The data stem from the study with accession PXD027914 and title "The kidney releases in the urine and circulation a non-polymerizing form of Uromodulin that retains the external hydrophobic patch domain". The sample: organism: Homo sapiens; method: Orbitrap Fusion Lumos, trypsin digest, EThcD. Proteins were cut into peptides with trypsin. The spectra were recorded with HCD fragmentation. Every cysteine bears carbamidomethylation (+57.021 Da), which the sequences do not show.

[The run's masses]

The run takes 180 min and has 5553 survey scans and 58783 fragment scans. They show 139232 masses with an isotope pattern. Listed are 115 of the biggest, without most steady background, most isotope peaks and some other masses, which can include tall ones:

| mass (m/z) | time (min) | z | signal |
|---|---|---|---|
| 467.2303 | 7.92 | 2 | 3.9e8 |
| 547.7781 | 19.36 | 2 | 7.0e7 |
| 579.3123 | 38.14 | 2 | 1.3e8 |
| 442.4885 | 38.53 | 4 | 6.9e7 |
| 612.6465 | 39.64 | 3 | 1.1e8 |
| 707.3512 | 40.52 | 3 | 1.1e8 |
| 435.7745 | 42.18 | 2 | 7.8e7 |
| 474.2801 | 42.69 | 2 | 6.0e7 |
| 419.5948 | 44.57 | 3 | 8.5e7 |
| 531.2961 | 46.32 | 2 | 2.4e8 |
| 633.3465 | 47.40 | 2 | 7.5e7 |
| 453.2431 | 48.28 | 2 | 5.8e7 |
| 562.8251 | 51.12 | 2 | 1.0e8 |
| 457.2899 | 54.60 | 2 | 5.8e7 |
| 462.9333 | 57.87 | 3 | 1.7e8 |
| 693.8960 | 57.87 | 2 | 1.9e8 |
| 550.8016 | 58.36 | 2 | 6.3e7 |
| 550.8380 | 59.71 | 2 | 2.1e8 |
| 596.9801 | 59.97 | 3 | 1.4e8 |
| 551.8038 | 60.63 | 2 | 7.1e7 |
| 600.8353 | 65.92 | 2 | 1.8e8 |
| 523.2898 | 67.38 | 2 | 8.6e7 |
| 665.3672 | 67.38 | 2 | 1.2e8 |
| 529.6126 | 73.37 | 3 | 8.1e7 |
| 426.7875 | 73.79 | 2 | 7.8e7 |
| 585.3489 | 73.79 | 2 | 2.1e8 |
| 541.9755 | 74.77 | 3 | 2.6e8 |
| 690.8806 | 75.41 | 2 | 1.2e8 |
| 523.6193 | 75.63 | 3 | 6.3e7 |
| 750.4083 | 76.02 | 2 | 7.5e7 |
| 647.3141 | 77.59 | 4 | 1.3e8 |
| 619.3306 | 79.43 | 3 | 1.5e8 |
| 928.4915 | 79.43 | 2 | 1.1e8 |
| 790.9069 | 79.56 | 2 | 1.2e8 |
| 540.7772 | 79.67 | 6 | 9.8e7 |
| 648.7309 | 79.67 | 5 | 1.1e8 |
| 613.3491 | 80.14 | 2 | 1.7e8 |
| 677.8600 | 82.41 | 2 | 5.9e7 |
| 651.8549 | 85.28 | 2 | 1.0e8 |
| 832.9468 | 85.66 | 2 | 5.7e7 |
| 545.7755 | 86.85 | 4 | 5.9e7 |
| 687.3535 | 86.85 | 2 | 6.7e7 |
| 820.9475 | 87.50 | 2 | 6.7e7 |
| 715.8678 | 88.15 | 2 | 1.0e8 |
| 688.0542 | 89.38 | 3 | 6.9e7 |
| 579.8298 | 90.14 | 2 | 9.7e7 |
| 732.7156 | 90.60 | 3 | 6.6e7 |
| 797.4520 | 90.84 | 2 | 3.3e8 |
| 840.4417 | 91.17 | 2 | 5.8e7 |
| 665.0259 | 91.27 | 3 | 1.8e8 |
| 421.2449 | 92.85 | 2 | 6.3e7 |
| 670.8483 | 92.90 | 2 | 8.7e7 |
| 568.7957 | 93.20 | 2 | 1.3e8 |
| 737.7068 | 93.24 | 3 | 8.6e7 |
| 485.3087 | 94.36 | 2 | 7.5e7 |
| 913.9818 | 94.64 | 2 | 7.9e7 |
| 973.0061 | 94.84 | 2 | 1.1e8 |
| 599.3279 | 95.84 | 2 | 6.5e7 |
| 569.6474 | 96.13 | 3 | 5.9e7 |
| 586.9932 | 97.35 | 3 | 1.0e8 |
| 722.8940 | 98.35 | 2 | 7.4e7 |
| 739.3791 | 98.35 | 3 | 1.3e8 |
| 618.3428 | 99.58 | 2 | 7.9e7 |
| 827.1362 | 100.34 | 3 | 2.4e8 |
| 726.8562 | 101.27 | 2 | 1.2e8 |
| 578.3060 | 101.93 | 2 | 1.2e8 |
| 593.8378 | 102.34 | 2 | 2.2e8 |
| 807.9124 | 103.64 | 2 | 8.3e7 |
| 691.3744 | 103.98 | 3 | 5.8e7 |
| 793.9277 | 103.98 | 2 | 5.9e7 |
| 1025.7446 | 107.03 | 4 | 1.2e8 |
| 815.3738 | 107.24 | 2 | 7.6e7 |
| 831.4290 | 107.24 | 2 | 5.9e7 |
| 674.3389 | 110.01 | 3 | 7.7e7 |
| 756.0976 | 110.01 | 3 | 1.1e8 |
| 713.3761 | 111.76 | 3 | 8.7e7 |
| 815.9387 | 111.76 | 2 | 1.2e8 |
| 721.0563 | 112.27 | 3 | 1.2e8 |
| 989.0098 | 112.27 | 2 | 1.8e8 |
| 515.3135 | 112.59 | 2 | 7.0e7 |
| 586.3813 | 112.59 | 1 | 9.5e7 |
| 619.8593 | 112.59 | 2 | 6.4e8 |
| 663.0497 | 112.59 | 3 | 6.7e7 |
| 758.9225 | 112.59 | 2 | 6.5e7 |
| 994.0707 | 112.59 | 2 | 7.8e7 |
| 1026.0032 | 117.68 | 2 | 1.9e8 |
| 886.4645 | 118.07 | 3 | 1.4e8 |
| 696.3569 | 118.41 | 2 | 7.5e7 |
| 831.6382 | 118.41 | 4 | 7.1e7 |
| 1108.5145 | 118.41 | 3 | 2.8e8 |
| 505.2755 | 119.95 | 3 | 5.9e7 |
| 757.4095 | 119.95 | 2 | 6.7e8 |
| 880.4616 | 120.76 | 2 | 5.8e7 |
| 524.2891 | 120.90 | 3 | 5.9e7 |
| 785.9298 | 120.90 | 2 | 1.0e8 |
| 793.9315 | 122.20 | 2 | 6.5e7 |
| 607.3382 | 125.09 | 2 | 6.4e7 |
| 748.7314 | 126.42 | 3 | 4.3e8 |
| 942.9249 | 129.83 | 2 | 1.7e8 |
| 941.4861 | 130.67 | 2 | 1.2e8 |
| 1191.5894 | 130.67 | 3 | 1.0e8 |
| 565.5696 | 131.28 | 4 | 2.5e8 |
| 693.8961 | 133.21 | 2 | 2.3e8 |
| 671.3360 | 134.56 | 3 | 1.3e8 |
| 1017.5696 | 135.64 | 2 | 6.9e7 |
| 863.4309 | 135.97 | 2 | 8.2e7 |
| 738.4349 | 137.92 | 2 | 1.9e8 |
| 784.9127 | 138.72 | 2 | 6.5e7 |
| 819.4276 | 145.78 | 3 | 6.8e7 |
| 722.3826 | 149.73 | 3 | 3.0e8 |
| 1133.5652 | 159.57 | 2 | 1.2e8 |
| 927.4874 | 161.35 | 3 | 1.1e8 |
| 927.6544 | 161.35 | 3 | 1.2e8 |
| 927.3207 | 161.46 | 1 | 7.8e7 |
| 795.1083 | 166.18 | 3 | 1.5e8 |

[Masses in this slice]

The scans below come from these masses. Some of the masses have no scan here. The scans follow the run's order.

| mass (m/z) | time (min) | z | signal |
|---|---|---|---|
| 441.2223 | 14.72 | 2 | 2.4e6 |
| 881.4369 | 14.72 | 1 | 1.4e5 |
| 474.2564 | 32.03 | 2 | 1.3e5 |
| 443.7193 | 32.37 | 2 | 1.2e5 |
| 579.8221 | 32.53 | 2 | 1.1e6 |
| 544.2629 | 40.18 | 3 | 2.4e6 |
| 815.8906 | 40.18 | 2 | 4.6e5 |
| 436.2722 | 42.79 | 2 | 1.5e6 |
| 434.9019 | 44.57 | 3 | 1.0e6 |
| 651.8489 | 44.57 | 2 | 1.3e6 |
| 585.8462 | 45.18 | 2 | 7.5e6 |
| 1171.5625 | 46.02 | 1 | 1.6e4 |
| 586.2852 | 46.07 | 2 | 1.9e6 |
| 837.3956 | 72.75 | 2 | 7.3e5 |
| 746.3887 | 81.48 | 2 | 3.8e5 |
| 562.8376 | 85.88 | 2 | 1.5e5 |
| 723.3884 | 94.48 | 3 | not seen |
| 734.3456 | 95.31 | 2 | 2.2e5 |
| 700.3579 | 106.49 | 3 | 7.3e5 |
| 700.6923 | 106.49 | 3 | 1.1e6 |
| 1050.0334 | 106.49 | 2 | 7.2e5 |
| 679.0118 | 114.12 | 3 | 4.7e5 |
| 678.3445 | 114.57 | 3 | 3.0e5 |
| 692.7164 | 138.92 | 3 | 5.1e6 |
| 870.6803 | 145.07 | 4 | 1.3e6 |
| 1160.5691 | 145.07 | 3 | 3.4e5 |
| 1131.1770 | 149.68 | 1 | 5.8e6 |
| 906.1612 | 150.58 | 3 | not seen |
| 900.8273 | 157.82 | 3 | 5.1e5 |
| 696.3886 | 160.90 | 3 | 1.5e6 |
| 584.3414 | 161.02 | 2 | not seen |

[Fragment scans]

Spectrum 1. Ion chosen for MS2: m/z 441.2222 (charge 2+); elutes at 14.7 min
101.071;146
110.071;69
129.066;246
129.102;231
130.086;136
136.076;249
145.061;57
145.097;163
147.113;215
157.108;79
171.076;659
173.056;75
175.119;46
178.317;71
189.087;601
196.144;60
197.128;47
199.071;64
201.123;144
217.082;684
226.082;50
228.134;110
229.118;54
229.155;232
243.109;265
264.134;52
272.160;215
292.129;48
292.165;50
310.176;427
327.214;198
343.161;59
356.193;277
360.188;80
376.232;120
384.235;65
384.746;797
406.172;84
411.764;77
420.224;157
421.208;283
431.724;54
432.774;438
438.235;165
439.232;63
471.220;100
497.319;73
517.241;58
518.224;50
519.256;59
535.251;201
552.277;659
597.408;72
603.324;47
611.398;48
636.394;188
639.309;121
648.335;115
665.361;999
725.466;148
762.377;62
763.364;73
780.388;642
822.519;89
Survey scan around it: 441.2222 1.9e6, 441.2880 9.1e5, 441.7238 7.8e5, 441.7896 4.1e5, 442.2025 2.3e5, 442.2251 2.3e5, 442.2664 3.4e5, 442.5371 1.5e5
Interpreted peaks: 147.11 (y1 +K), 310.18 (y2 +Y), 438.24 (y3 +Q), 552.28 (y4 +N), 665.36 (y5 +L), 780.39 (y6 +D), 217.08 (b2 +TD), 129.10 (y1-H2O), 130.09 (y1-NH3), 292.17 (y2-H2O), 420.22 (y3-H2O), 421.21 (y3-NH3), 535.25 (y4-NH3), 648.34 (y5-NH3), 762.38 (y6-H2O), 763.36 (y6-NH3), 199.07 (b2-H2O), 189.09 (a2), 201.12 (int. DL-CO), 228.13 (int. LN), 229.12 (int. DL), 243.11 (int. NQ), 264.13 (int. QY-CO), 292.13 (int. QY), 343.16 (int. DLN), 356.19 (int. LNQ), 406.17 (int. NQY), 471.22 (int. DLNQ), 519.26 (int. LNQY), 101.07 (immonium Q), 136.08 (immonium Y)
ID: TDLNQYK
Posterior probability: 99%
Other possibilities: nothing close

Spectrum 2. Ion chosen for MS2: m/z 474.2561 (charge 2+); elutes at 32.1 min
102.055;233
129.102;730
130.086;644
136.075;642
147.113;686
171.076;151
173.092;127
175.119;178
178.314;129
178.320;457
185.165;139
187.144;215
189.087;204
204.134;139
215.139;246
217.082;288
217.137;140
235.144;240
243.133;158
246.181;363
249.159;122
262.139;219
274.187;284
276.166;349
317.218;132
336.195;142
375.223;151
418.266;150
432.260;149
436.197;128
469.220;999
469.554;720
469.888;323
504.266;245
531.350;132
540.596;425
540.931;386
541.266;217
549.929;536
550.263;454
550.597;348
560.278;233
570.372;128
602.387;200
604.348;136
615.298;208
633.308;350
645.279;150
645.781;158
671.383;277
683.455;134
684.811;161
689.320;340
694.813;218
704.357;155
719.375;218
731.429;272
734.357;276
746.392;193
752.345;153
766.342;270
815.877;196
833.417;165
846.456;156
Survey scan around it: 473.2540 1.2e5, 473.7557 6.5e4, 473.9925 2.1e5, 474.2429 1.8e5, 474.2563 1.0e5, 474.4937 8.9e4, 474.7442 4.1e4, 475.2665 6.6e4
Interpreted peaks: 147.11 (y1 +K), 204.13 (y2 +G), 317.22 (y3 +L), 418.27 (y4 +T), 531.35 (y5 +L), 602.39 (y6 +A), 731.43 (y7 +E), 846.46 (y8 +D), 217.08 (b2 +TD), 129.10 (y1-H2O), 130.09 (y1-NH3), 189.09 (a2), 102.06 (immonium E)
ID: TDEALTLGK
Posterior probability: 99%
Other possibilities: nothing close

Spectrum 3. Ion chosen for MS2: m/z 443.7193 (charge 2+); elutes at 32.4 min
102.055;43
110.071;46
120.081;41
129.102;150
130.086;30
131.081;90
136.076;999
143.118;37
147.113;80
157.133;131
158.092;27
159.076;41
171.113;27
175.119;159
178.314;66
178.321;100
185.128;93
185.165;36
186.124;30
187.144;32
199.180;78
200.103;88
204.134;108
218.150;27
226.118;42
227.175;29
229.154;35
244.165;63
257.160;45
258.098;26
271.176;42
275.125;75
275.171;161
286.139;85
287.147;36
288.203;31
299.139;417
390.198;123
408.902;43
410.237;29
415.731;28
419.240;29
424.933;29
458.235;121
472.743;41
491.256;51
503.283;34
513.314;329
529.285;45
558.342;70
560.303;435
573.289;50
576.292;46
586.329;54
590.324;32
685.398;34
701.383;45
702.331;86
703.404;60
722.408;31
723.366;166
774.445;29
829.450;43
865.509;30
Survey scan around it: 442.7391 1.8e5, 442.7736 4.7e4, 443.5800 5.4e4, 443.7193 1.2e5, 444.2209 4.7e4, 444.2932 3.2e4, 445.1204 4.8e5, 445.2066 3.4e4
Interpreted peaks: 147.11 (y1 +K), 204.13 (y2 +G), 275.17 (y3 +A), 390.20 (y4 +D), 503.28 (y5 +I), 560.30 (y6 +G), 723.37 (y7 +Y), 129.10 (y1-H2O), 130.09 (y1-NH3), 186.12 (y2-H2O), 257.16 (y3-H2O), 299.14 (a2), 143.12 (int. GI-CO), 171.11 (int. GI), 286.14 (int. GID), 136.08 (immonium Y)
ID: YYGIDAGK
Posterior probability: 99%
Other possibilities: nothing close

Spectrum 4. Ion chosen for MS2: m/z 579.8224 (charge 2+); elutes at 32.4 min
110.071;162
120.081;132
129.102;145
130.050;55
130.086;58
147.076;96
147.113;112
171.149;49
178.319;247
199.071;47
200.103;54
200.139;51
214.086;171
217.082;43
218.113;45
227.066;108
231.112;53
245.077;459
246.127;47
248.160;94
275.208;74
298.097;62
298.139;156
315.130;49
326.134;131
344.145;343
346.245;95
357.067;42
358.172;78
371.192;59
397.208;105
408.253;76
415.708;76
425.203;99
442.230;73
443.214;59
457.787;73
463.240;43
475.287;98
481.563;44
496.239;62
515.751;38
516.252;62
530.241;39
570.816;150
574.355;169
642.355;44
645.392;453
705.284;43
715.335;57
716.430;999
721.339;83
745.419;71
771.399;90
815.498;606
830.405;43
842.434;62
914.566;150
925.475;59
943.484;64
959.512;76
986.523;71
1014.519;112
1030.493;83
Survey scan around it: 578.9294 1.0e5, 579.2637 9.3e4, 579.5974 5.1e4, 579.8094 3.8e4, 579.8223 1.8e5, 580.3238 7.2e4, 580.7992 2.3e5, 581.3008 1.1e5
Interpreted peaks: 147.11 (y1 +K), 275.21 (y2 +K), 346.25 (y3 +A), 475.29 (y4 +E), 574.36 (y5 +V), 645.39 (y6 +A), 716.43 (y7 +A), 815.50 (y8 +V), 408.25 (y8^2), 914.57 (y9 +V), 457.79 (y9^2), 245.08 (b2 +ED), 344.15 (b3 +V), 443.21 (b4 +V), 129.10 (y1-H2O), 130.09 (y1-NH3), 227.07 (b2-H2O), 326.13 (b3-H2O), 425.20 (b4-H2O), 496.24 (b5-H2O), 217.08 (a2), 570.82 (p-H2O^2), 200.14 (int. AK), 371.19 (int. AAVE)
ID: EDVVAAVEAKK
Posterior probability: 99%
Other possibilities: nothing close
Probably mixed in: RVEASVEATAQ/2 at m/z 580.80, with 147.08 (y1), 218.11 (y2), 642.36 (b6), 771.40 (b7), 842.43 (b8), 943.48 (b9), 1014.52 (b10)

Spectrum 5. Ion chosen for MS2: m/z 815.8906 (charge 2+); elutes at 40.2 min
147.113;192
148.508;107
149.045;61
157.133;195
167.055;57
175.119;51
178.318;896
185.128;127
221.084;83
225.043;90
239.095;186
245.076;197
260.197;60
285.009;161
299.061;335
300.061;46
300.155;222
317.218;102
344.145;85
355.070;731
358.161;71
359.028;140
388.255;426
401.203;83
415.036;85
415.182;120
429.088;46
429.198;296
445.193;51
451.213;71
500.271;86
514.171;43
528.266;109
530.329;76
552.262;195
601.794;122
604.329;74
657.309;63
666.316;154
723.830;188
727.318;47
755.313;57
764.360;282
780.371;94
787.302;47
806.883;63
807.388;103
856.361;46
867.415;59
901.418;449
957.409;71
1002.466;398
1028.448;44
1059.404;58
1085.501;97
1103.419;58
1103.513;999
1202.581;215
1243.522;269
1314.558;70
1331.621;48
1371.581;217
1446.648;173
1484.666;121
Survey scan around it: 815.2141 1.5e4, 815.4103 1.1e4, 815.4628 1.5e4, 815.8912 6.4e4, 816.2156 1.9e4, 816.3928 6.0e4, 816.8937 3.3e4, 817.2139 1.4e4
Interpreted peaks: 147.11 (y1 +K), 260.20 (y2 +L), 317.22 (y3 +G), 388.26 (y4 +A), 604.33 (y6 +TD), 764.36 (y7 +C), 901.42 (y8 +H), 451.21 (y8^2), 1446.65 (y13), 723.83 (y13^2), 780.37 (y14^2 +L), 185.13 (b2 +AL), 401.20 (b4 +SE), 500.27 (b5 +V), 867.42 (b8 +TEH), 1243.52 (b11 +CTD), 1314.56 (b12 +A), 1371.58 (b13 +G), 1484.67 (b14 +L), 157.13 (a2), 806.88 (p-H2O^2), 514.17 (int. HCTD), 807.39 (p-H2O^2 13C)
ID: ALSEVTEHCTDAGLK
Posterior probability: 98%
Other possibilities: nothing close

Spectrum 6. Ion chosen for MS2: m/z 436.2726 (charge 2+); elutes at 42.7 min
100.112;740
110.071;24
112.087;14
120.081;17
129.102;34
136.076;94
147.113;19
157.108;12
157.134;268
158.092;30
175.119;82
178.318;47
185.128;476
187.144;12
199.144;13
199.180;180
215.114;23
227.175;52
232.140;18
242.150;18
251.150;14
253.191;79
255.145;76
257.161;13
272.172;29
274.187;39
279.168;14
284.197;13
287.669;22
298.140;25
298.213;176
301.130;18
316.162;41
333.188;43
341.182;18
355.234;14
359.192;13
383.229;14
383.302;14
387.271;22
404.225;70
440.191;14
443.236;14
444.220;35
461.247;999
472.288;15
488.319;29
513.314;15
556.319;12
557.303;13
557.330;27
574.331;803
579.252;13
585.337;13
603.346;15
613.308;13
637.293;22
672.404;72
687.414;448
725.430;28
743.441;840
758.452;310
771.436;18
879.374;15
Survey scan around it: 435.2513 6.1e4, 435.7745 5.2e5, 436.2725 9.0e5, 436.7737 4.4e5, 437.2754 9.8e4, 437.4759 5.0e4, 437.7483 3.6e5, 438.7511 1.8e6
Interpreted peaks: 175.12 (y1 +R), 232.14 (y2 +G), 333.19 (y3 +T), 404.23 (y4 +A), 461.25 (y5 +G), 574.33 (y6 +I), 287.67 (y6^2), 687.41 (y7 +I), 758.45 (y8 +A), 185.13 (b2 +IA), 298.21 (b3 +I), 157.11 (y1-H2O), 158.09 (y1-NH3), 215.11 (y2-NH3), 316.16 (y3-NH3), 443.24 (y5-H2O), 444.22 (y5-NH3), 556.32 (y6-H2O), 557.30 (y6-NH3), 157.13 (a2), 199.18 (int. II-CO), 227.18 (int. II), 242.15 (int. IGA), 284.20 (int. IIG), 355.23 (int. AIIG), 112.09 (immonium R-NH3)
ID: IAIIGATGR
Posterior probability: 75%
Other possibilities: IAILGATGR, probability 25%
Mass alone cannot separate the I and L versions.
Probably mixed in: YHPHGDTAVYDTIVR/4 at m/z 436.72, with 274.19 (y2), 301.13 (b2), 387.27 (y3), 488.32 (y4), 603.35 (y5), 879.37 (b8)

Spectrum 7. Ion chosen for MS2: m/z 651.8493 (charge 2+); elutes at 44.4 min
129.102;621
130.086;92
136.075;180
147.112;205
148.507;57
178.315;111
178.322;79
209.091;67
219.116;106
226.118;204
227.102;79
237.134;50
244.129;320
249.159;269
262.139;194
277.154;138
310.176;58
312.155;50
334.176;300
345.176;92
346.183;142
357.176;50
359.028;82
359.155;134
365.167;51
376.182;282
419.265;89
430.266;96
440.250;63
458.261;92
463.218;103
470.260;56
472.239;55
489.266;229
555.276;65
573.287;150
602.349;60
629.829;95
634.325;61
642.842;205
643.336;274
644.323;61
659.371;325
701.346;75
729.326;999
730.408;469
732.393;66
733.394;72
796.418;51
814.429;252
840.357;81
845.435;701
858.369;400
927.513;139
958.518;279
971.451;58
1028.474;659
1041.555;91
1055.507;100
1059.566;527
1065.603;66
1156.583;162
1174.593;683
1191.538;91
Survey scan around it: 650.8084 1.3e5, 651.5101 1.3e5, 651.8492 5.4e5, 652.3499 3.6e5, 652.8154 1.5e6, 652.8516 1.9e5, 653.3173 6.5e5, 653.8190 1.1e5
Interpreted peaks: 147.11 (y1 +K), 262.14 (y2 +D), 376.18 (y3 +N), 489.27 (y4 +L), 602.35 (y5 +L), 659.37 (y6 +G), 730.41 (y7 +A), 845.44 (y8 +D), 958.52 (y9 +I), 1059.57 (y10 +T), 1174.59 (y11 +D), 244.13 (b2 +KD), 345.18 (b3 +T), 458.26 (b4 +I), 573.29 (b5 +D), 644.32 (b6 +A), 701.35 (b7 +G), 814.43 (b8 +L), 927.51 (b9 +L), 1041.56 (b10 +N), 1156.58 (b11 +D), 129.10 (y1-H2O), 130.09 (y1-NH3), 359.16 (y3-NH3), 472.24 (y4-NH3), 226.12 (b2-H2O), 227.10 (b2-NH3), 440.25 (b4-H2O), 555.28 (b5-H2O), 796.42 (b8-H2O), 430.27 (a4), 642.84 (p-H2O^2), 643.34 (p-NH3^2), 357.18 (int. IDAG)
ID: KDTIDAGLLNDK
Posterior probability: 99%
Other possibilities: nothing close
Probably mixed in: IYGIEPGNDGNR/2 at m/z 652.82, with 277.15 (b2), 334.18 (b3), 346.18 (y3), 729.33 (y7), 858.37 (y8), 971.45 (y9), 1028.47 (y10), 1191.54 (y11)

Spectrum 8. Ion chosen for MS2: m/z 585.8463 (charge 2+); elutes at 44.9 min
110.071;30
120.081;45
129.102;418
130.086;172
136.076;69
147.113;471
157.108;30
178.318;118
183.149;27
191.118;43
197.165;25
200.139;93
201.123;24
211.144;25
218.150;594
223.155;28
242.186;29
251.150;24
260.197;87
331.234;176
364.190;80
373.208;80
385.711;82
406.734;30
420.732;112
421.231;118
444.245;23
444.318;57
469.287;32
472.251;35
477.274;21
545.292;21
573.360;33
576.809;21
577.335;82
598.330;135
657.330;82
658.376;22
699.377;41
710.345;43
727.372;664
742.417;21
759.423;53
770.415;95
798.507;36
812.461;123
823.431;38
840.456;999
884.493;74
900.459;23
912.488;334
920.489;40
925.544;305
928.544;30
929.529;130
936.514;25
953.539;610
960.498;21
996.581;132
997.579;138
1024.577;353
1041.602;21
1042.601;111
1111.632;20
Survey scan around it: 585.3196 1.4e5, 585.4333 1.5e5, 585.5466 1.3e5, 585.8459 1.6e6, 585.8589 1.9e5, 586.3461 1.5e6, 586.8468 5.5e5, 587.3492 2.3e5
Interpreted peaks: 147.11 (y1 +K), 218.15 (y2 +A), 331.23 (y3 +I), 444.32 (y4 +L), 573.36 (y5 +E), 469.29 (b4), 598.33 (b5 +E), 727.37 (b6 +E), 364.19 (b6^2), 840.46 (b7 +L), 420.73 (b7^2), 953.54 (b8 +I), 477.27 (b8^2), 1024.58 (b9 +A), 129.10 (y1-H2O), 130.09 (y1-NH3), 200.14 (y2-H2O), 201.12 (y2-NH3), 710.35 (b6-NH3), 823.43 (b7-NH3), 936.51 (b8-NH3), 699.38 (a6), 812.46 (a7), 925.54 (a8), 996.58 (a9), 577.34 (p-NH3^2), 421.23 (b7^2 13C), 997.58 (a9 13C)
ID: RQALEELIAK
Posterior probability: 99%
Other possibilities: nothing close

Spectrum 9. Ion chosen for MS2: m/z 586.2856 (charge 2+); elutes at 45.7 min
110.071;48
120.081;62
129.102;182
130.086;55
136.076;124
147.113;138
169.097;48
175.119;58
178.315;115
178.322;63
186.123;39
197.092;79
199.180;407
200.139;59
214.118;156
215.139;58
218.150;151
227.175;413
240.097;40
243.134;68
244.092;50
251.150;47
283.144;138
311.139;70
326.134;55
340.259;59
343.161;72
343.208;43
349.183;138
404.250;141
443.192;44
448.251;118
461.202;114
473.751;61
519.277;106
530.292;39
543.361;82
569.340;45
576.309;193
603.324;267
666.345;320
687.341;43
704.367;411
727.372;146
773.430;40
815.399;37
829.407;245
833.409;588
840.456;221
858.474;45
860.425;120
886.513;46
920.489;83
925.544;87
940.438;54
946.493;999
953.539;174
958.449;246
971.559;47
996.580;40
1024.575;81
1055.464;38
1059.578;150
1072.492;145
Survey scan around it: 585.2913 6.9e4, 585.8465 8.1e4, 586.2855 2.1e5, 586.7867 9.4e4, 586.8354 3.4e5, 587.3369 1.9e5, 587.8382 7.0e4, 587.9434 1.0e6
Interpreted peaks: 147.11 (y1 +K), 404.25 (y4 +GTV), 519.28 (y5 +D), 666.35 (y6 +F), 829.41 (y7 +Y), 958.45 (y8 +E), 1072.49 (y9 +N), 214.12 (b2 +VN), 343.16 (b3 +E), 129.10 (y1-H2O), 130.09 (y1-NH3), 940.44 (y8-H2O), 1055.46 (y9-NH3), 197.09 (b2-NH3), 326.13 (b3-NH3), 186.12 (a2), 120.08 (immonium F), 136.08 (immonium Y)
ID: VNEYFDGTVK
Posterior probability: 99%
Other possibilities: nothing close

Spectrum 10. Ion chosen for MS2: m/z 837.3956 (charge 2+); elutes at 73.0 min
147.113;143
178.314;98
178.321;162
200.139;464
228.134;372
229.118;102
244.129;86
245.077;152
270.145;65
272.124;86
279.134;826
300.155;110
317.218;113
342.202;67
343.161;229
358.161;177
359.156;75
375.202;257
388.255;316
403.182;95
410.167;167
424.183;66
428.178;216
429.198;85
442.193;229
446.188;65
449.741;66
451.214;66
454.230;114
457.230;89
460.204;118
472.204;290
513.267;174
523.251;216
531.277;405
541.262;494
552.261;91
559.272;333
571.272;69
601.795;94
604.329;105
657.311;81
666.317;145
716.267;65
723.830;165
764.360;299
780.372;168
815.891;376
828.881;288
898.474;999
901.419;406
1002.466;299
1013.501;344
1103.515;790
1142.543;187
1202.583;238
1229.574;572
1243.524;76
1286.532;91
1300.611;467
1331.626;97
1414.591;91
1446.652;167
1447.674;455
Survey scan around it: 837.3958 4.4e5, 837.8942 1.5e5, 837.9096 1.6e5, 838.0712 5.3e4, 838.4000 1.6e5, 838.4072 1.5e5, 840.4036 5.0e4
Relative to scan 5, this peptide measures about 43.01 Da heavier. Recurring here: scan 5's y4, y6, y7, y8, y8^2, y13, y13^2 and y14^2. Shifted by that mass: that scan's b2 to 228.13, b11 to 1286.53, b13 to 1414.59.
Interpreted peaks: 147.11 (y1 +K), 317.22 (y3 +GL), 388.26 (y4 +A), 604.33 (y6 +TD), 764.36 (y7 +C), 901.42 (y8 +H), 451.21 (y8^2), 1446.65 (y13), 723.83 (y13^2), 780.37 (y14^2 +L), 228.13 (b2 +(+43.01)-AL), 1286.53 (b11), 1414.59 (b13 +AG), 200.14 (a2), 828.88 (p-NH3^2)
ID: (+43.01)-ALSEVTEHCTDAGLK
Posterior probability: 75%
Other possibilities: nothing close

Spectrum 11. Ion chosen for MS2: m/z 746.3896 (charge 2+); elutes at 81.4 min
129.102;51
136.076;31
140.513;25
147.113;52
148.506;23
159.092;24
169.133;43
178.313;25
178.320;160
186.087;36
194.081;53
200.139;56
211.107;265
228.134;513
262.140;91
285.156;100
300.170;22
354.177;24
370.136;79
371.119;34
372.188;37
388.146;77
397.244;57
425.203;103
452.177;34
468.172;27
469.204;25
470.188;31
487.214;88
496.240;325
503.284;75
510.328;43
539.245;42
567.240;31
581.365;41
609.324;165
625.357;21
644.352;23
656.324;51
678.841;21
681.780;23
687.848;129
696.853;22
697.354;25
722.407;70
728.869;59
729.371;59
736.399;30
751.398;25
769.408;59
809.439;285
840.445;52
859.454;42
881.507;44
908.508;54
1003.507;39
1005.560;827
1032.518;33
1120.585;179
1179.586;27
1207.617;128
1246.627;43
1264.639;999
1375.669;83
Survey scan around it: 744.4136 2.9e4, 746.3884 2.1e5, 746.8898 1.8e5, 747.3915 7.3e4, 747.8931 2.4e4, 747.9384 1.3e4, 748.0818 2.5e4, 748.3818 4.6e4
Interpreted peaks: 147.11 (y1 +K), 262.14 (y2 +D), 425.20 (y3 +Y), 496.24 (y4 +A), 609.32 (y5 +I), 722.41 (y6 +L), 809.44 (y7 +S), 908.51 (y8 +V), 1005.56 (y9 +P), 503.28 (y9^2), 1120.59 (y10 +D), 1207.62 (y11 +S), 1264.64 (y12 +G), 696.85 (y13^2 +Q), 228.13 (b2 +VQ), 285.16 (b3 +G), 372.19 (b4 +S), 487.21 (b5 +D), 129.10 (y1-H2O), 1246.63 (y12-H2O), 1375.67 (y13-NH3), 687.85 (y13-H2O^2), 211.11 (b2-NH3), 354.18 (b4-H2O), 469.20 (b5-H2O), 470.19 (b5-NH3), 567.24 (b6-NH3), 200.14 (a2), 186.09 (int. QG), 388.15 (int. QGSD), 397.24 (int. PVSL), 510.33 (int. PVSLI), 581.37 (int. PVSLIA), 136.08 (immonium Y), 697.35 (y13^2 13C)
ID: VQGSDPVSLIAYDK
Posterior probability: 99%
Other possibilities: nothing close

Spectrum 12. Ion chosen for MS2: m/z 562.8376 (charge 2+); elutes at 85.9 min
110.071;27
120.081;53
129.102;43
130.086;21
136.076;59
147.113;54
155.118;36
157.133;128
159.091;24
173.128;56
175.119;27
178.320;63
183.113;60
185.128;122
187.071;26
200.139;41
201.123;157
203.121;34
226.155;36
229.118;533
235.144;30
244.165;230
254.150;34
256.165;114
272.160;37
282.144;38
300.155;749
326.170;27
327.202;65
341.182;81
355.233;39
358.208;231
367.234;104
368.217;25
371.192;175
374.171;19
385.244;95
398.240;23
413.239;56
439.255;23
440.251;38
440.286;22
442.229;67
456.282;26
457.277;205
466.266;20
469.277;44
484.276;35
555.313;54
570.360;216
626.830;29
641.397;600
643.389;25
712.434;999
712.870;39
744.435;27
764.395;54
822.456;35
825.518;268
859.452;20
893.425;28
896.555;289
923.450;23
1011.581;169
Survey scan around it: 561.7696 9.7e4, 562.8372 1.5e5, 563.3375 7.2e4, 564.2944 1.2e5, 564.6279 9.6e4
Interpreted peaks: 147.11 (y1 +K), 244.17 (y2 +P), 358.21 (y3 +N), 457.28 (y4 +V), 570.36 (y5 +I), 641.40 (y6 +A), 712.43 (y7 +A), 825.52 (y8 +L), 896.56 (y9 +A), 1011.58 (y10 +D), 229.12 (b2 +LD), 300.16 (b3 +A), 413.24 (b4 +L), 484.28 (b5 +A), 555.31 (b6 +A), 129.10 (y1-H2O), 130.09 (y1-NH3), 226.16 (y2-H2O), 341.18 (y3-NH3), 440.25 (y4-NH3), 282.14 (b3-H2O), 466.27 (b5-H2O), 201.12 (a2), 272.16 (a3), 385.24 (a4), 456.28 (a5), 157.13 (int. AL-CO), 185.13 (int. AL), 187.07 (int. DA), 256.17 (int. ALA), 327.20 (int. IVN), 355.23 (int. AAIV), 371.19 (int. DALA), 398.24 (int. AIVN)
ID: LDALAAIVNPK
Posterior probability: 99%
Other possibilities: nothing close

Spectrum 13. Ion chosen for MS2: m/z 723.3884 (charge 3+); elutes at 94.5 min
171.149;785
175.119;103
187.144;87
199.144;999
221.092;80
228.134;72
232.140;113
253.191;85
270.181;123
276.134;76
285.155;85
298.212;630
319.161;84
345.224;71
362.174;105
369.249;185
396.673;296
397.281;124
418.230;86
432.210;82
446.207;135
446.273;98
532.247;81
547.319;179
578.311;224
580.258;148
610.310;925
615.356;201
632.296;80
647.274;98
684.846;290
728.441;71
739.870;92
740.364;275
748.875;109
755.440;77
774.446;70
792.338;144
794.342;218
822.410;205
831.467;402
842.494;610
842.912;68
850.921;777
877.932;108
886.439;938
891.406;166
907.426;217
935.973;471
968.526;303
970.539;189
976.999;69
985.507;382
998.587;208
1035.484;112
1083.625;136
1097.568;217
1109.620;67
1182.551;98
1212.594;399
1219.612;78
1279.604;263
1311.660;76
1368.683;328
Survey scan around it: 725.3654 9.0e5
Interpreted peaks: 175.12 (y1 +R), 232.14 (y2 +G), 345.22 (y3 +L), 446.27 (y4 +T), 547.32 (y5 +T), 774.45 (y7 +NI), 831.47 (y8 +G), 968.53 (y9 +H), 1097.57 (y10 +E), 1212.59 (y11 +D), 1311.66 (y12 +V), 1368.68 (y13 +G), 684.85 (y13^2), 748.88 (y14^2 +Q), 822.41 (y15^2 +F), 850.92 (y16^2 +G), 886.44 (y17^2 +A), 935.97 (y18^2 +V), 985.51 (y19^2 +V), 199.14 (b2 +VV), 298.21 (b3 +V), 397.28 (b4 +V), 739.87 (y14-H2O^2), 740.36 (y14-NH3^2), 877.93 (y17-NH3^2), 977.00 (y19-NH3^2), 171.15 (a2), 228.13 (int. NI), 270.18 (int. VVA), 276.13 (int. FQ), 285.16 (int. QGV), 369.25 (int. VVVA)
ID: VVVVAGFQGVDEHGNITTLGR
Posterior probability: 99%
Other possibilities: nothing close
Probably mixed in: TIM(+15.99)LQNIAANIAR/2 at m/z 722.90, with 362.17 (b3), 615.36 (y6), 728.44 (y7), 970.54 (y9), 1083.63 (y10)

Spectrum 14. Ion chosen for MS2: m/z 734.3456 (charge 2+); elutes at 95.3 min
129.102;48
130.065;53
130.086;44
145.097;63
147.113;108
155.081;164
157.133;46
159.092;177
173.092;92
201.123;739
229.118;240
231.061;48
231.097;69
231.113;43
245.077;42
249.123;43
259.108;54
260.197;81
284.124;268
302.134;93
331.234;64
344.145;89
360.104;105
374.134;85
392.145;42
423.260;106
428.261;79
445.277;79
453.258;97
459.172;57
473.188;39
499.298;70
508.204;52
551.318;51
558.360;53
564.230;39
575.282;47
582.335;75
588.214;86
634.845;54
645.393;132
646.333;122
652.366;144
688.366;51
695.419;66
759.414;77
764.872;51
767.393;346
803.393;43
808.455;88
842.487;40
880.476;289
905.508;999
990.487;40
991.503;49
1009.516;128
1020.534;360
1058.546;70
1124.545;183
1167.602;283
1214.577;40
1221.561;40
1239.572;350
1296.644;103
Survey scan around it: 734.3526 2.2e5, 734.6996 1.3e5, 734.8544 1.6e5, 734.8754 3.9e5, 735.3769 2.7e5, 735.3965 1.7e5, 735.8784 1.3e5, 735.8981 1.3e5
Interpreted peaks: 147.11 (y1 +K), 260.20 (y2 +L), 423.26 (y3 +Y), 551.32 (y4 +Q), 652.37 (y5 +T), 767.39 (y6 +D), 880.48 (y7 +I), 1009.52 (y8 +E), 1124.55 (y9 +D), 1239.57 (y10 +D), 229.12 (b2 +DL), 344.15 (b3 +D), 459.17 (b4 +D), 588.21 (b5 +E), 129.10 (y1-H2O), 130.09 (y1-NH3), 991.50 (y8-H2O), 1221.56 (y10-H2O), 201.12 (a2), 360.10 (int. DDE), 473.19 (int. LDDE), 508.20 (int. DTQY)
ID: DLDDEIDTQYLK
Posterior probability: 99%
Other possibilities: nothing close
Probably mixed in: ATEFDPYSLNLAK/2 at m/z 734.87, with 173.09 (b2), 302.13 (b3), 331.23 (y3), 445.28 (y4), 558.36 (y5), 564.23 (b5), 645.39 (y6), 808.46 (y7), 905.51 (y8), 1020.53 (y9), 1167.60 (y10), 1296.64 (y11)

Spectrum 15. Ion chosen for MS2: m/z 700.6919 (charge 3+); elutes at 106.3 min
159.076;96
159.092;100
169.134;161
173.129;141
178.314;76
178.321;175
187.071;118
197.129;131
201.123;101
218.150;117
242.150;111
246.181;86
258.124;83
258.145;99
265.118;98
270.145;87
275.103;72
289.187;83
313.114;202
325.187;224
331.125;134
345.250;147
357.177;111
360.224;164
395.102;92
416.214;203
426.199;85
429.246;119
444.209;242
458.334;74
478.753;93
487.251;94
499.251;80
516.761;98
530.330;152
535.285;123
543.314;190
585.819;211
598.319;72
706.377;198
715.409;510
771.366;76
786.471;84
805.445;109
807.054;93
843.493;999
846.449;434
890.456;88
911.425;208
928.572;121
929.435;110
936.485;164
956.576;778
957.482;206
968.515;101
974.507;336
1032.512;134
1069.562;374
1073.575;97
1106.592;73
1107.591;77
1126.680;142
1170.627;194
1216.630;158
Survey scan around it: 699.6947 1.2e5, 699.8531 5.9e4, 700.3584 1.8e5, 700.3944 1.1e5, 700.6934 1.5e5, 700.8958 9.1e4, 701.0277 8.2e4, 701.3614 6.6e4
Interpreted peaks: 218.15 (y2 +AK), 289.19 (y3 +A), 360.22 (y4 +A), 530.33 (y6 +GI), 715.41 (y8 +GQ), 846.45 (y9 +M), 974.51 (y10 +Q), 1073.58 (y11 +V), 1170.63 (y12 +P), 585.82 (y12^2), 258.12 (b2 +WA), 771.37 (b7), 929.44 (b9 +GT), 201.12 (y2-NH3), 957.48 (y10-NH3), 911.43 (b9-H2O), 242.15 (int. GIA), 325.19 (int. PVQ), 159.09 (immonium W)
ID: WAEELAAGTPVQMGQGIAAAK picked at isotope +1
Posterior probability: 99%
Other possibilities: nothing close

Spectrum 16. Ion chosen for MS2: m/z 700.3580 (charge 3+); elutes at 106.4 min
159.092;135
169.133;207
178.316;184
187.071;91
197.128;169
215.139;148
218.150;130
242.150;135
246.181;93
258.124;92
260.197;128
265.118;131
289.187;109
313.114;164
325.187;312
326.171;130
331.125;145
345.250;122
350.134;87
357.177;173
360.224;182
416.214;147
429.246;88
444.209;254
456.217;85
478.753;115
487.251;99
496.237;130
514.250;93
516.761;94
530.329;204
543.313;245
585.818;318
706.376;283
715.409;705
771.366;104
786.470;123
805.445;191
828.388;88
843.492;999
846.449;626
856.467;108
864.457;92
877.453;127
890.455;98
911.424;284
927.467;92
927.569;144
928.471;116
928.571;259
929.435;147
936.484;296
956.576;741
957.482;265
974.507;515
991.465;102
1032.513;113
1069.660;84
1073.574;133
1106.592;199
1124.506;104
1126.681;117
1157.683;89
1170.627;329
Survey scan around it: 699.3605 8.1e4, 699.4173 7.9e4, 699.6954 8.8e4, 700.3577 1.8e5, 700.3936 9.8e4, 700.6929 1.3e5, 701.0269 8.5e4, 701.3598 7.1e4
Interpreted peaks: 218.15 (y2 +AK), 289.19 (y3 +A), 360.22 (y4 +A), 530.33 (y6 +GI), 715.41 (y8 +GQ), 846.45 (y9 +M), 974.51 (y10 +Q), 1073.57 (y11 +V), 1170.63 (y12 +P), 585.82 (y12^2), 258.12 (b2 +WA), 771.37 (b7), 828.39 (b8 +G), 929.44 (b9 +T), 957.48 (y10-NH3), 911.42 (b9-H2O), 242.15 (int. GIA), 325.19 (int. PVQ), 159.09 (immonium W)
ID: WAEELAAGTPVQMGQGIAAAK
Posterior probability: 99%
Other possibilities: nothing close

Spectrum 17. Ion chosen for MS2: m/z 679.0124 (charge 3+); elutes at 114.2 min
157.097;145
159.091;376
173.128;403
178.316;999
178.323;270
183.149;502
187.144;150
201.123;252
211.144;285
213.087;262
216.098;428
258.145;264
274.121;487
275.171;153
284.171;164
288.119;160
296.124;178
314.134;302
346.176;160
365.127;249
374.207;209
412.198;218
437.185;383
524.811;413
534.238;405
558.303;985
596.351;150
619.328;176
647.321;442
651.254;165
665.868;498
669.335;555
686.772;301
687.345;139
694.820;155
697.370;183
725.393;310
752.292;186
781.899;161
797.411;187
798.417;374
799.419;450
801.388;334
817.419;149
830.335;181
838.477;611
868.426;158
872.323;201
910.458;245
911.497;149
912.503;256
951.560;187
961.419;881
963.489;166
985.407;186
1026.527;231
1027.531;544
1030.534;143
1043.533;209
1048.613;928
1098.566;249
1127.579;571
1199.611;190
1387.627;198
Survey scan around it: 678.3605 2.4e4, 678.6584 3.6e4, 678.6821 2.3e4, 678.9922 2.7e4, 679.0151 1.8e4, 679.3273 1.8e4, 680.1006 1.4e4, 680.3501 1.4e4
Interpreted peaks: 284.17 (y2 +HK), 596.35 (y5 +QIA), 725.39 (y6 +E), 838.48 (y7 +L), 951.56 (y8 +I), 1048.61 (y9 +P), 524.81 (y9^2), 365.13 (b3 +FGC), 872.32 (b7), 985.41 (b8 +L)
ID: FGCYQSELPILEQIAHK picked at isotope +2
Posterior probability: 50%
Other possibilities: FGCYQSELPLLEQIAHK picked at isotope +2, probability 50%
Mass alone cannot separate the I and L versions.

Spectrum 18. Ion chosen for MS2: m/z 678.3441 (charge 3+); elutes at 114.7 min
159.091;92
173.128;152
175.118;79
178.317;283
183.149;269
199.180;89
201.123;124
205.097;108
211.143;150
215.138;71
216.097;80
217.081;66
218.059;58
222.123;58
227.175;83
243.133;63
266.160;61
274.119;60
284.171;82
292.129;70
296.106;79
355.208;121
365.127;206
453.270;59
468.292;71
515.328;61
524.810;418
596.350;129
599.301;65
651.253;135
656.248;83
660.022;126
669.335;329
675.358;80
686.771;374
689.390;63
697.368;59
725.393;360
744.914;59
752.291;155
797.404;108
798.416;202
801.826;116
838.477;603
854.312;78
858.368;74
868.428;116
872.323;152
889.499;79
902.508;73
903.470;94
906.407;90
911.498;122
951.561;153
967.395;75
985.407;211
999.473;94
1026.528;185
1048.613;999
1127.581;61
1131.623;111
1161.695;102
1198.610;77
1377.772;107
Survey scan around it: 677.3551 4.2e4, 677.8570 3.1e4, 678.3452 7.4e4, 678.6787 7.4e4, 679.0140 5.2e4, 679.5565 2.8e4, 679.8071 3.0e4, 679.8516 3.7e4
Interpreted peaks: 284.17 (y2 +HK), 355.21 (y3 +A), 468.29 (y4 +I), 596.35 (y5 +Q), 725.39 (y6 +E), 838.48 (y7 +L), 951.56 (y8 +I), 1048.61 (y9 +P), 524.81 (y9^2), 1161.70 (y10 +L), 1377.77 (y12 +SE), 689.39 (y12^2), 205.10 (b2 +FG), 365.13 (b3 +C), 656.25 (b5 +YQ), 872.32 (b7 +SE), 985.41 (b8 +L), 266.16 (y2-H2O), 854.31 (b7-H2O), 967.40 (b8-H2O), 183.15 (int. LP-CO), 199.18 (int. IL-CO), 211.14 (int. LP), 215.14 (int. EL-CO), 216.10 (int. QS), 217.08 (int. SE), 218.06 (int. GC), 227.18 (int. IL), 243.13 (int. EL), 292.13 (int. YQ), 453.27 (int. ELPI)
ID: FGCYQSELPILEQIAHK
Posterior probability: 50%
Other possibilities: FGCYQSELPLLEQIAHK, probability 50%
Mass alone cannot separate the I and L versions.

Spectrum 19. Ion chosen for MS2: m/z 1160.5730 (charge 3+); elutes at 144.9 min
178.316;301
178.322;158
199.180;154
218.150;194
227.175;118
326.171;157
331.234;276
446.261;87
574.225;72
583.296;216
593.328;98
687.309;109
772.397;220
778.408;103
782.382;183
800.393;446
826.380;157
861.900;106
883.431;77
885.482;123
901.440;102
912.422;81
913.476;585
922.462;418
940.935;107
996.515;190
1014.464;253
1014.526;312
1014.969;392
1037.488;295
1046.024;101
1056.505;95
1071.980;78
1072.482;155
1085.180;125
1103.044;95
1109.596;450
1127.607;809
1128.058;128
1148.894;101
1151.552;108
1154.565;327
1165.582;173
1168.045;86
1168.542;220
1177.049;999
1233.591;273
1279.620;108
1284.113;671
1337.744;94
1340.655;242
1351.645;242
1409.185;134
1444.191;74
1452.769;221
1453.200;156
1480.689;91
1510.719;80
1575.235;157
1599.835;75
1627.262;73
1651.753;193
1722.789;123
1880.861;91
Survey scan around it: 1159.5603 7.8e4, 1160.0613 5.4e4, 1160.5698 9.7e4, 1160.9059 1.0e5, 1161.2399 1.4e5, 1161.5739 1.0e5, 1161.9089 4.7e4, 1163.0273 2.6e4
Interpreted peaks: 218.15 (y2 +AK), 331.23 (y3 +L), 446.26 (y4 +D), 593.33 (y5 +F), 778.41 (y7 +GQ), 922.46 (y9 +GS), 1037.49 (y10 +D), 1165.58 (y11 +K), 583.30 (y11^2), 1351.65 (y13 +AD), 1480.69 (y14 +E), 1651.75 (y16 +GN), 826.38 (y16^2), 1722.79 (y17 +A), 861.90 (y17^2), 912.42 (y18^2 +T), 1880.86 (y19 +G), 940.94 (y19^2), 1014.46 (y20^2 +F), 1071.98 (y21^2 +D), 1177.05 (y23^2 +PL), 1233.59 (y24^2 +L), 1284.11 (y25^2 +T), 1340.66 (y26^2 +I), 1409.19 (y27^2 +H), 1627.26 (y31^2), 1085.18 (y31^3), 227.18 (b2 +LL), 800.39 (b7), 913.48 (b8 +I), 1014.53 (b9 +T), 1127.61 (b10 +L), 1337.74 (b12 +PL), 1452.77 (b13 +D), 1599.84 (b14 +F), 1279.62 (b24^2), 1444.19 (b28^2), 1575.24 (b30^2 +FD), 1168.05 (y23-H2O^2), 1168.54 (y23-NH3^2), 782.38 (b7-H2O), 996.52 (b9-H2O), 1109.60 (b10-H2O), 199.18 (a2), 772.40 (a7), 885.48 (a8), 1154.57 (p-H2O^3), 326.17 (int. PLD), 1014.97 (y20^2 13C), 1072.48 (y21^2 13C)
ID: LLSFDSHITLPLDFGTAGNEADKDGSGQFDLAK
Posterior probability: 99%
Other possibilities: nothing close

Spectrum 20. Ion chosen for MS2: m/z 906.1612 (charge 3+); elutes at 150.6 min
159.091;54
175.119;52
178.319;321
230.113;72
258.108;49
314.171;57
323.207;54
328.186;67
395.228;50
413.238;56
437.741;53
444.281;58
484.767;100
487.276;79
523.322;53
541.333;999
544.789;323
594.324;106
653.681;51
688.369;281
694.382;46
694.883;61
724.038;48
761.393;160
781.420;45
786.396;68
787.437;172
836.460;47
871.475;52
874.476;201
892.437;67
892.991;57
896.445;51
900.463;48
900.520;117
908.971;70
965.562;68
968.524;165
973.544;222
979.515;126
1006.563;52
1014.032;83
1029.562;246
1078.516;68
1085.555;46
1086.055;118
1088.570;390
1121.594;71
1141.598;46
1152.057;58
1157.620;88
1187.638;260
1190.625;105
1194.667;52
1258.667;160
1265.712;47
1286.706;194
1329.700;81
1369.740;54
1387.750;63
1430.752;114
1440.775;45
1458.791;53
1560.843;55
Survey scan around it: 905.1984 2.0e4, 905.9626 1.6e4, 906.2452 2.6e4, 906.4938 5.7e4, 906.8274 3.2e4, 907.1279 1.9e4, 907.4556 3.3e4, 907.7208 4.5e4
Interpreted peaks: 444.28 (y4), 541.33 (y5 +P), 688.37 (y6 +M(+15.99)), 787.44 (y7 +V), 900.52 (y8 +L), 1029.56 (y9 +E), 1157.62 (y10 +Q), 1258.67 (y11 +T), 1329.70 (y12 +A), 1430.75 (y13 +T), 761.39 (b8), 874.48 (b9 +L), 437.74 (b9^2), 973.54 (b10 +V), 487.28 (b10^2), 1088.57 (b11 +D), 544.79 (b11^2), 1187.64 (b12 +V), 594.32 (b12^2), 1286.71 (b13 +V), 1387.75 (b14 +T), 694.38 (b14^2), 1458.79 (b15 +A), 908.97 (b18^2 +TQE), 523.32 (y5-H2O), 965.56 (y9-CH4SO), 1194.67 (y11-CH4SO), 1265.71 (y12-CH4SO), 1369.74 (b14-H2O), 1440.78 (b15-H2O), 900.46 (b18-NH3^2), 230.11 (int. TQ), 258.11 (int. QE), 314.17 (int. VDV), 328.19 (int. LVD), 395.23 (int. PPSI), 413.24 (int. VDVV), 694.88 (b14^2 13C)
ID: ALAHDGPVLVDVVTATQELVM(+15.99)PPSIK
Posterior probability: 99%
Other possibilities: nothing close

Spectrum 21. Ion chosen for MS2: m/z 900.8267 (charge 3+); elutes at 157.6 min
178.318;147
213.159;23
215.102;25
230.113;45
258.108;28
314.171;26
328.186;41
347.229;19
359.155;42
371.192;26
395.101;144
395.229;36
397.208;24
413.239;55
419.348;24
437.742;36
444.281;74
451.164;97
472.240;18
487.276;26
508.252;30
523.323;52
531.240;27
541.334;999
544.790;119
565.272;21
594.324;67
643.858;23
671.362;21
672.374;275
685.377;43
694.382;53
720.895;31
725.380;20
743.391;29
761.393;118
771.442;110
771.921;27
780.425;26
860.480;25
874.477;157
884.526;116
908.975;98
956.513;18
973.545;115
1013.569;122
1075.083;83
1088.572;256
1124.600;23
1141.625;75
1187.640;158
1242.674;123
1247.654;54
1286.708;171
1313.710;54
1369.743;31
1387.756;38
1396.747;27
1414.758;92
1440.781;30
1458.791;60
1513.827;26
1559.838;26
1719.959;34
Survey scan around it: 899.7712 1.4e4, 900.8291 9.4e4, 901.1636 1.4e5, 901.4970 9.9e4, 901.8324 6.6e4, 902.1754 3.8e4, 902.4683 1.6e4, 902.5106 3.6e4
Compared with scan 20, the neutral mass is about 16.00 Da lighter. Shared peaks include scan 20's b12^2, b13, b14, b14^2, b15, b18^2, y4 and y5. Shifted by that mass: scan 20's y6 to 672.37, y7 to 771.44, y8 to 884.53, y9 to 1013.57, y10 to 1141.63.
Interpreted peaks: 347.23 (y3 +SIK), 444.28 (y4 +P), 541.33 (y5 +P), 672.37 (y6 +M), 771.44 (y7 +V), 884.53 (y8 +L), 1013.57 (y9 +E), 1141.63 (y10 +Q), 1242.67 (y11 +T), 1313.71 (y12 +A), 1414.76 (y13 +T), 1513.83 (y14 +V), 508.25 (b5), 565.27 (b6 +G), 761.39 (b8 +PV), 874.48 (b9 +L), 437.74 (b9^2), 973.55 (b10 +V), 487.28 (b10^2), 1088.57 (b11 +D), 544.79 (b11^2), 1187.64 (b12 +V), 594.32 (b12^2), 1286.71 (b13 +V), 643.86 (b13^2), 1387.76 (b14 +T), 694.38 (b14^2), 1458.79 (b15 +A), 1559.84 (b16 +T), 780.43 (b16^2), 908.98 (b18^2 +QE), 523.32 (y5-H2O), 1124.60 (y10-NH3), 1396.75 (y13-H2O), 1369.74 (b14-H2O), 685.38 (b14-H2O^2), 1440.78 (b15-H2O), 720.90 (b15-H2O^2), 956.51 (b19-H2O^2), 213.16 (int. VL), 215.10 (int. VD), 230.11 (int. TQ), 258.11 (int. QE), 314.17 (int. VDV), 328.19 (int. LVD), 359.16 (int. TQE), 371.19 (int. QEL), 395.23 (int. PPSI), 413.24 (int. VDVV), 472.24 (int. TQEL)
ID: ALAHDGPVLVDVVTATQELVMPPSIK
Posterior probability: 99%
Other possibilities: nothing close

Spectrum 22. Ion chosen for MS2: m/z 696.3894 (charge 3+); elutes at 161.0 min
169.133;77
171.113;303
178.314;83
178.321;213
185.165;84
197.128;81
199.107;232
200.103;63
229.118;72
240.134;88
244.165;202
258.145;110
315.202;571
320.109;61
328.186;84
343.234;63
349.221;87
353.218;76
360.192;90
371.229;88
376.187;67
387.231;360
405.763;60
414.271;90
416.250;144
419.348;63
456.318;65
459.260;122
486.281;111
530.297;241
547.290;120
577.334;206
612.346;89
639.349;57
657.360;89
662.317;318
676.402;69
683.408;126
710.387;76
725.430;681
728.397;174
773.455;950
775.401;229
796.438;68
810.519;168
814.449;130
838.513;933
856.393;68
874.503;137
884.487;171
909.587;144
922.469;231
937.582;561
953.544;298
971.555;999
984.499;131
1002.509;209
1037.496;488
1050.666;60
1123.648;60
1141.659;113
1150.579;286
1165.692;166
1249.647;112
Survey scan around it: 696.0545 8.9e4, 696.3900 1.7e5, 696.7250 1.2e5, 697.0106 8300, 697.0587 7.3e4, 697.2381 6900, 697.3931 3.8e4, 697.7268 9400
Interpreted peaks: 315.20 (y3 +PAK), 416.25 (y4 +T), 547.29 (y5 +M), 662.32 (y6 +D), 775.40 (y7 +I), 922.47 (y8 +F), 1037.50 (y9 +D), 1150.58 (y10 +I), 1249.65 (y11 +V), 612.35 (b6), 725.43 (b7 +L), 838.51 (b8 +I), 937.58 (b9 +V), 1050.67 (b10 +I), 1165.69 (b11 +D), 810.52 (a8), 909.59 (a9), 328.19 (int. VID), 376.19 (int. IDF)
ID: LRDIGGLIVIDFIDMTPAK
Posterior probability: 99%
Other possibilities: nothing close
Probably mixed in: LGSLLAQMMGLPTPVYVAPK/3 at m/z 696.05, with 171.11 (b2), 244.17 (y2), 258.15 (b3), 371.23 (b4), 414.27 (y4), 577.33 (y5), 676.40 (y6), 683.41 (b7), 773.46 (y7), 814.45 (b8), 874.50 (y8), 971.56 (y9), 1002.51 (b10), 1141.66 (y11)

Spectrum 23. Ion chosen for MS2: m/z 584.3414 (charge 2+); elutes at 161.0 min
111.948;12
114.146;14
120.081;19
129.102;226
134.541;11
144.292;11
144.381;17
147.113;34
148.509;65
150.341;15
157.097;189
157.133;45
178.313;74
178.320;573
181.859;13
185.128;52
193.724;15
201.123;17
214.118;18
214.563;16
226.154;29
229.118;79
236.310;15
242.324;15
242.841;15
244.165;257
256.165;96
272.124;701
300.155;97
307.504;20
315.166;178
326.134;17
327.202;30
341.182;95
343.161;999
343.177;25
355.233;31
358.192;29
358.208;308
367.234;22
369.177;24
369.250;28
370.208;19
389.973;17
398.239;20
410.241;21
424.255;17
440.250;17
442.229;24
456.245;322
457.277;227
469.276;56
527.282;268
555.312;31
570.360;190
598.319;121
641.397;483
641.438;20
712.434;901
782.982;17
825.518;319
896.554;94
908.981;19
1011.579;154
Relative to scan 12, this peptide measures about 43.01 Da heavier. Recurring here: scan 12's y3, y4, y5, y6, y7, y8, y9 and y10. Shifted by that mass: scan 12's b2 to 272.12, b3 to 343.16, b4 to 456.25, b5 to 527.28, b6 to 598.32.
Interpreted peaks: 147.11 (y1 +K), 244.17 (y2 +P), 358.21 (y3 +N), 457.28 (y4 +V), 570.36 (y5 +I), 641.40 (y6 +A), 712.43 (y7 +A), 825.52 (y8 +L), 896.55 (y9 +A), 1011.58 (y10 +D), 157.10 (b1 +(+43.01)-L), 272.12 (b2 +D), 343.16 (b3 +A), 456.25 (b4 +L), 527.28 (b5 +A), 598.32 (b6 +A), 226.15 (y2-H2O), 341.18 (y3-NH3), 440.25 (y4-NH3), 129.10 (a1), 315.17 (a3), 157.13 (int. AL-CO), 185.13 (int. AL), 214.12 (int. VN), 256.17 (int. ALA), 300.16 (int. DAL), 327.20 (int. IVN), 355.23 (int. AAIV), 369.25 (int. LAAI), 398.24 (int. AIVN), 424.26 (int. IVNP)
ID: (+43.01)-LDALAAIVNPK
Posterior probability: 90%
Other possibilities: nothing close

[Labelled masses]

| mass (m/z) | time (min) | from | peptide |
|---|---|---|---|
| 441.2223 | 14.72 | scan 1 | TDLNQYK |
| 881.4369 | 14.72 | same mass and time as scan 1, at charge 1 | TDLNQYK |
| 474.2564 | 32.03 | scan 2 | TDEALTLGK |
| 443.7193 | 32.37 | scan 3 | YYGIDAGK |
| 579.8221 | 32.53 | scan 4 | EDVVAAVEAKK |
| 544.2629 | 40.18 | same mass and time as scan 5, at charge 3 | ALSEVTEHCTDAGLK |
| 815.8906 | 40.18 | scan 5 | ALSEVTEHCTDAGLK |
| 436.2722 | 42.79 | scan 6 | IAIIGATGR (I or L uncertain) |
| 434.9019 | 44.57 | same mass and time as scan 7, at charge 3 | KDTIDAGLLNDK |
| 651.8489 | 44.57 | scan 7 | KDTIDAGLLNDK |
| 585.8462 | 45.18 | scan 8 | RQALEELIAK |
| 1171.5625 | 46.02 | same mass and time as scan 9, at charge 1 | VNEYFDGTVK |
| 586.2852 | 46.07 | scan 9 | VNEYFDGTVK |
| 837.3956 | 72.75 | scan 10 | (+43.01)-ALSEVTEHCTDAGLK (uncertain) |
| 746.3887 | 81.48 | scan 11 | VQGSDPVSLIAYDK |
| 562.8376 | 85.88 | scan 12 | LDALAAIVNPK |
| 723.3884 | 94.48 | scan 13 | VVVVAGFQGVDEHGNITTLGR |
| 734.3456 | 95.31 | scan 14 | DLDDEIDTQYLK |
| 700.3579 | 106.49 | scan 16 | WAEELAAGTPVQMGQGIAAAK |
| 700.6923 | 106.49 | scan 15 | WAEELAAGTPVQMGQGIAAAK picked at isotope +1 |
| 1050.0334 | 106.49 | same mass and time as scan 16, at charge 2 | WAEELAAGTPVQMGQGIAAAK |
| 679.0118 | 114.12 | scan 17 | FGCYQSELPILEQIAHK picked at isotope +2 (I or L uncertain) |
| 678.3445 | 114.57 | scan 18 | FGCYQSELPILEQIAHK (I or L uncertain) |
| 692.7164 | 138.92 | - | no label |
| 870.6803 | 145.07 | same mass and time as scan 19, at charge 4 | LLSFDSHITLPLDFGTAGNEADKDGSGQFDLAK |
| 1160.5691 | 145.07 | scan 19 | LLSFDSHITLPLDFGTAGNEADKDGSGQFDLAK |
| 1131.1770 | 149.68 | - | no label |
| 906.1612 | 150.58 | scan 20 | ALAHDGPVLVDVVTATQELVM(+15.99)PPSIK |
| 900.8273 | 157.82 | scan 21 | ALAHDGPVLVDVVTATQELVMPPSIK |
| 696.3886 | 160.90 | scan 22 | LRDIGGLIVIDFIDMTPAK |
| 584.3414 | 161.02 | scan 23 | (+43.01)-LDALAAIVNPK |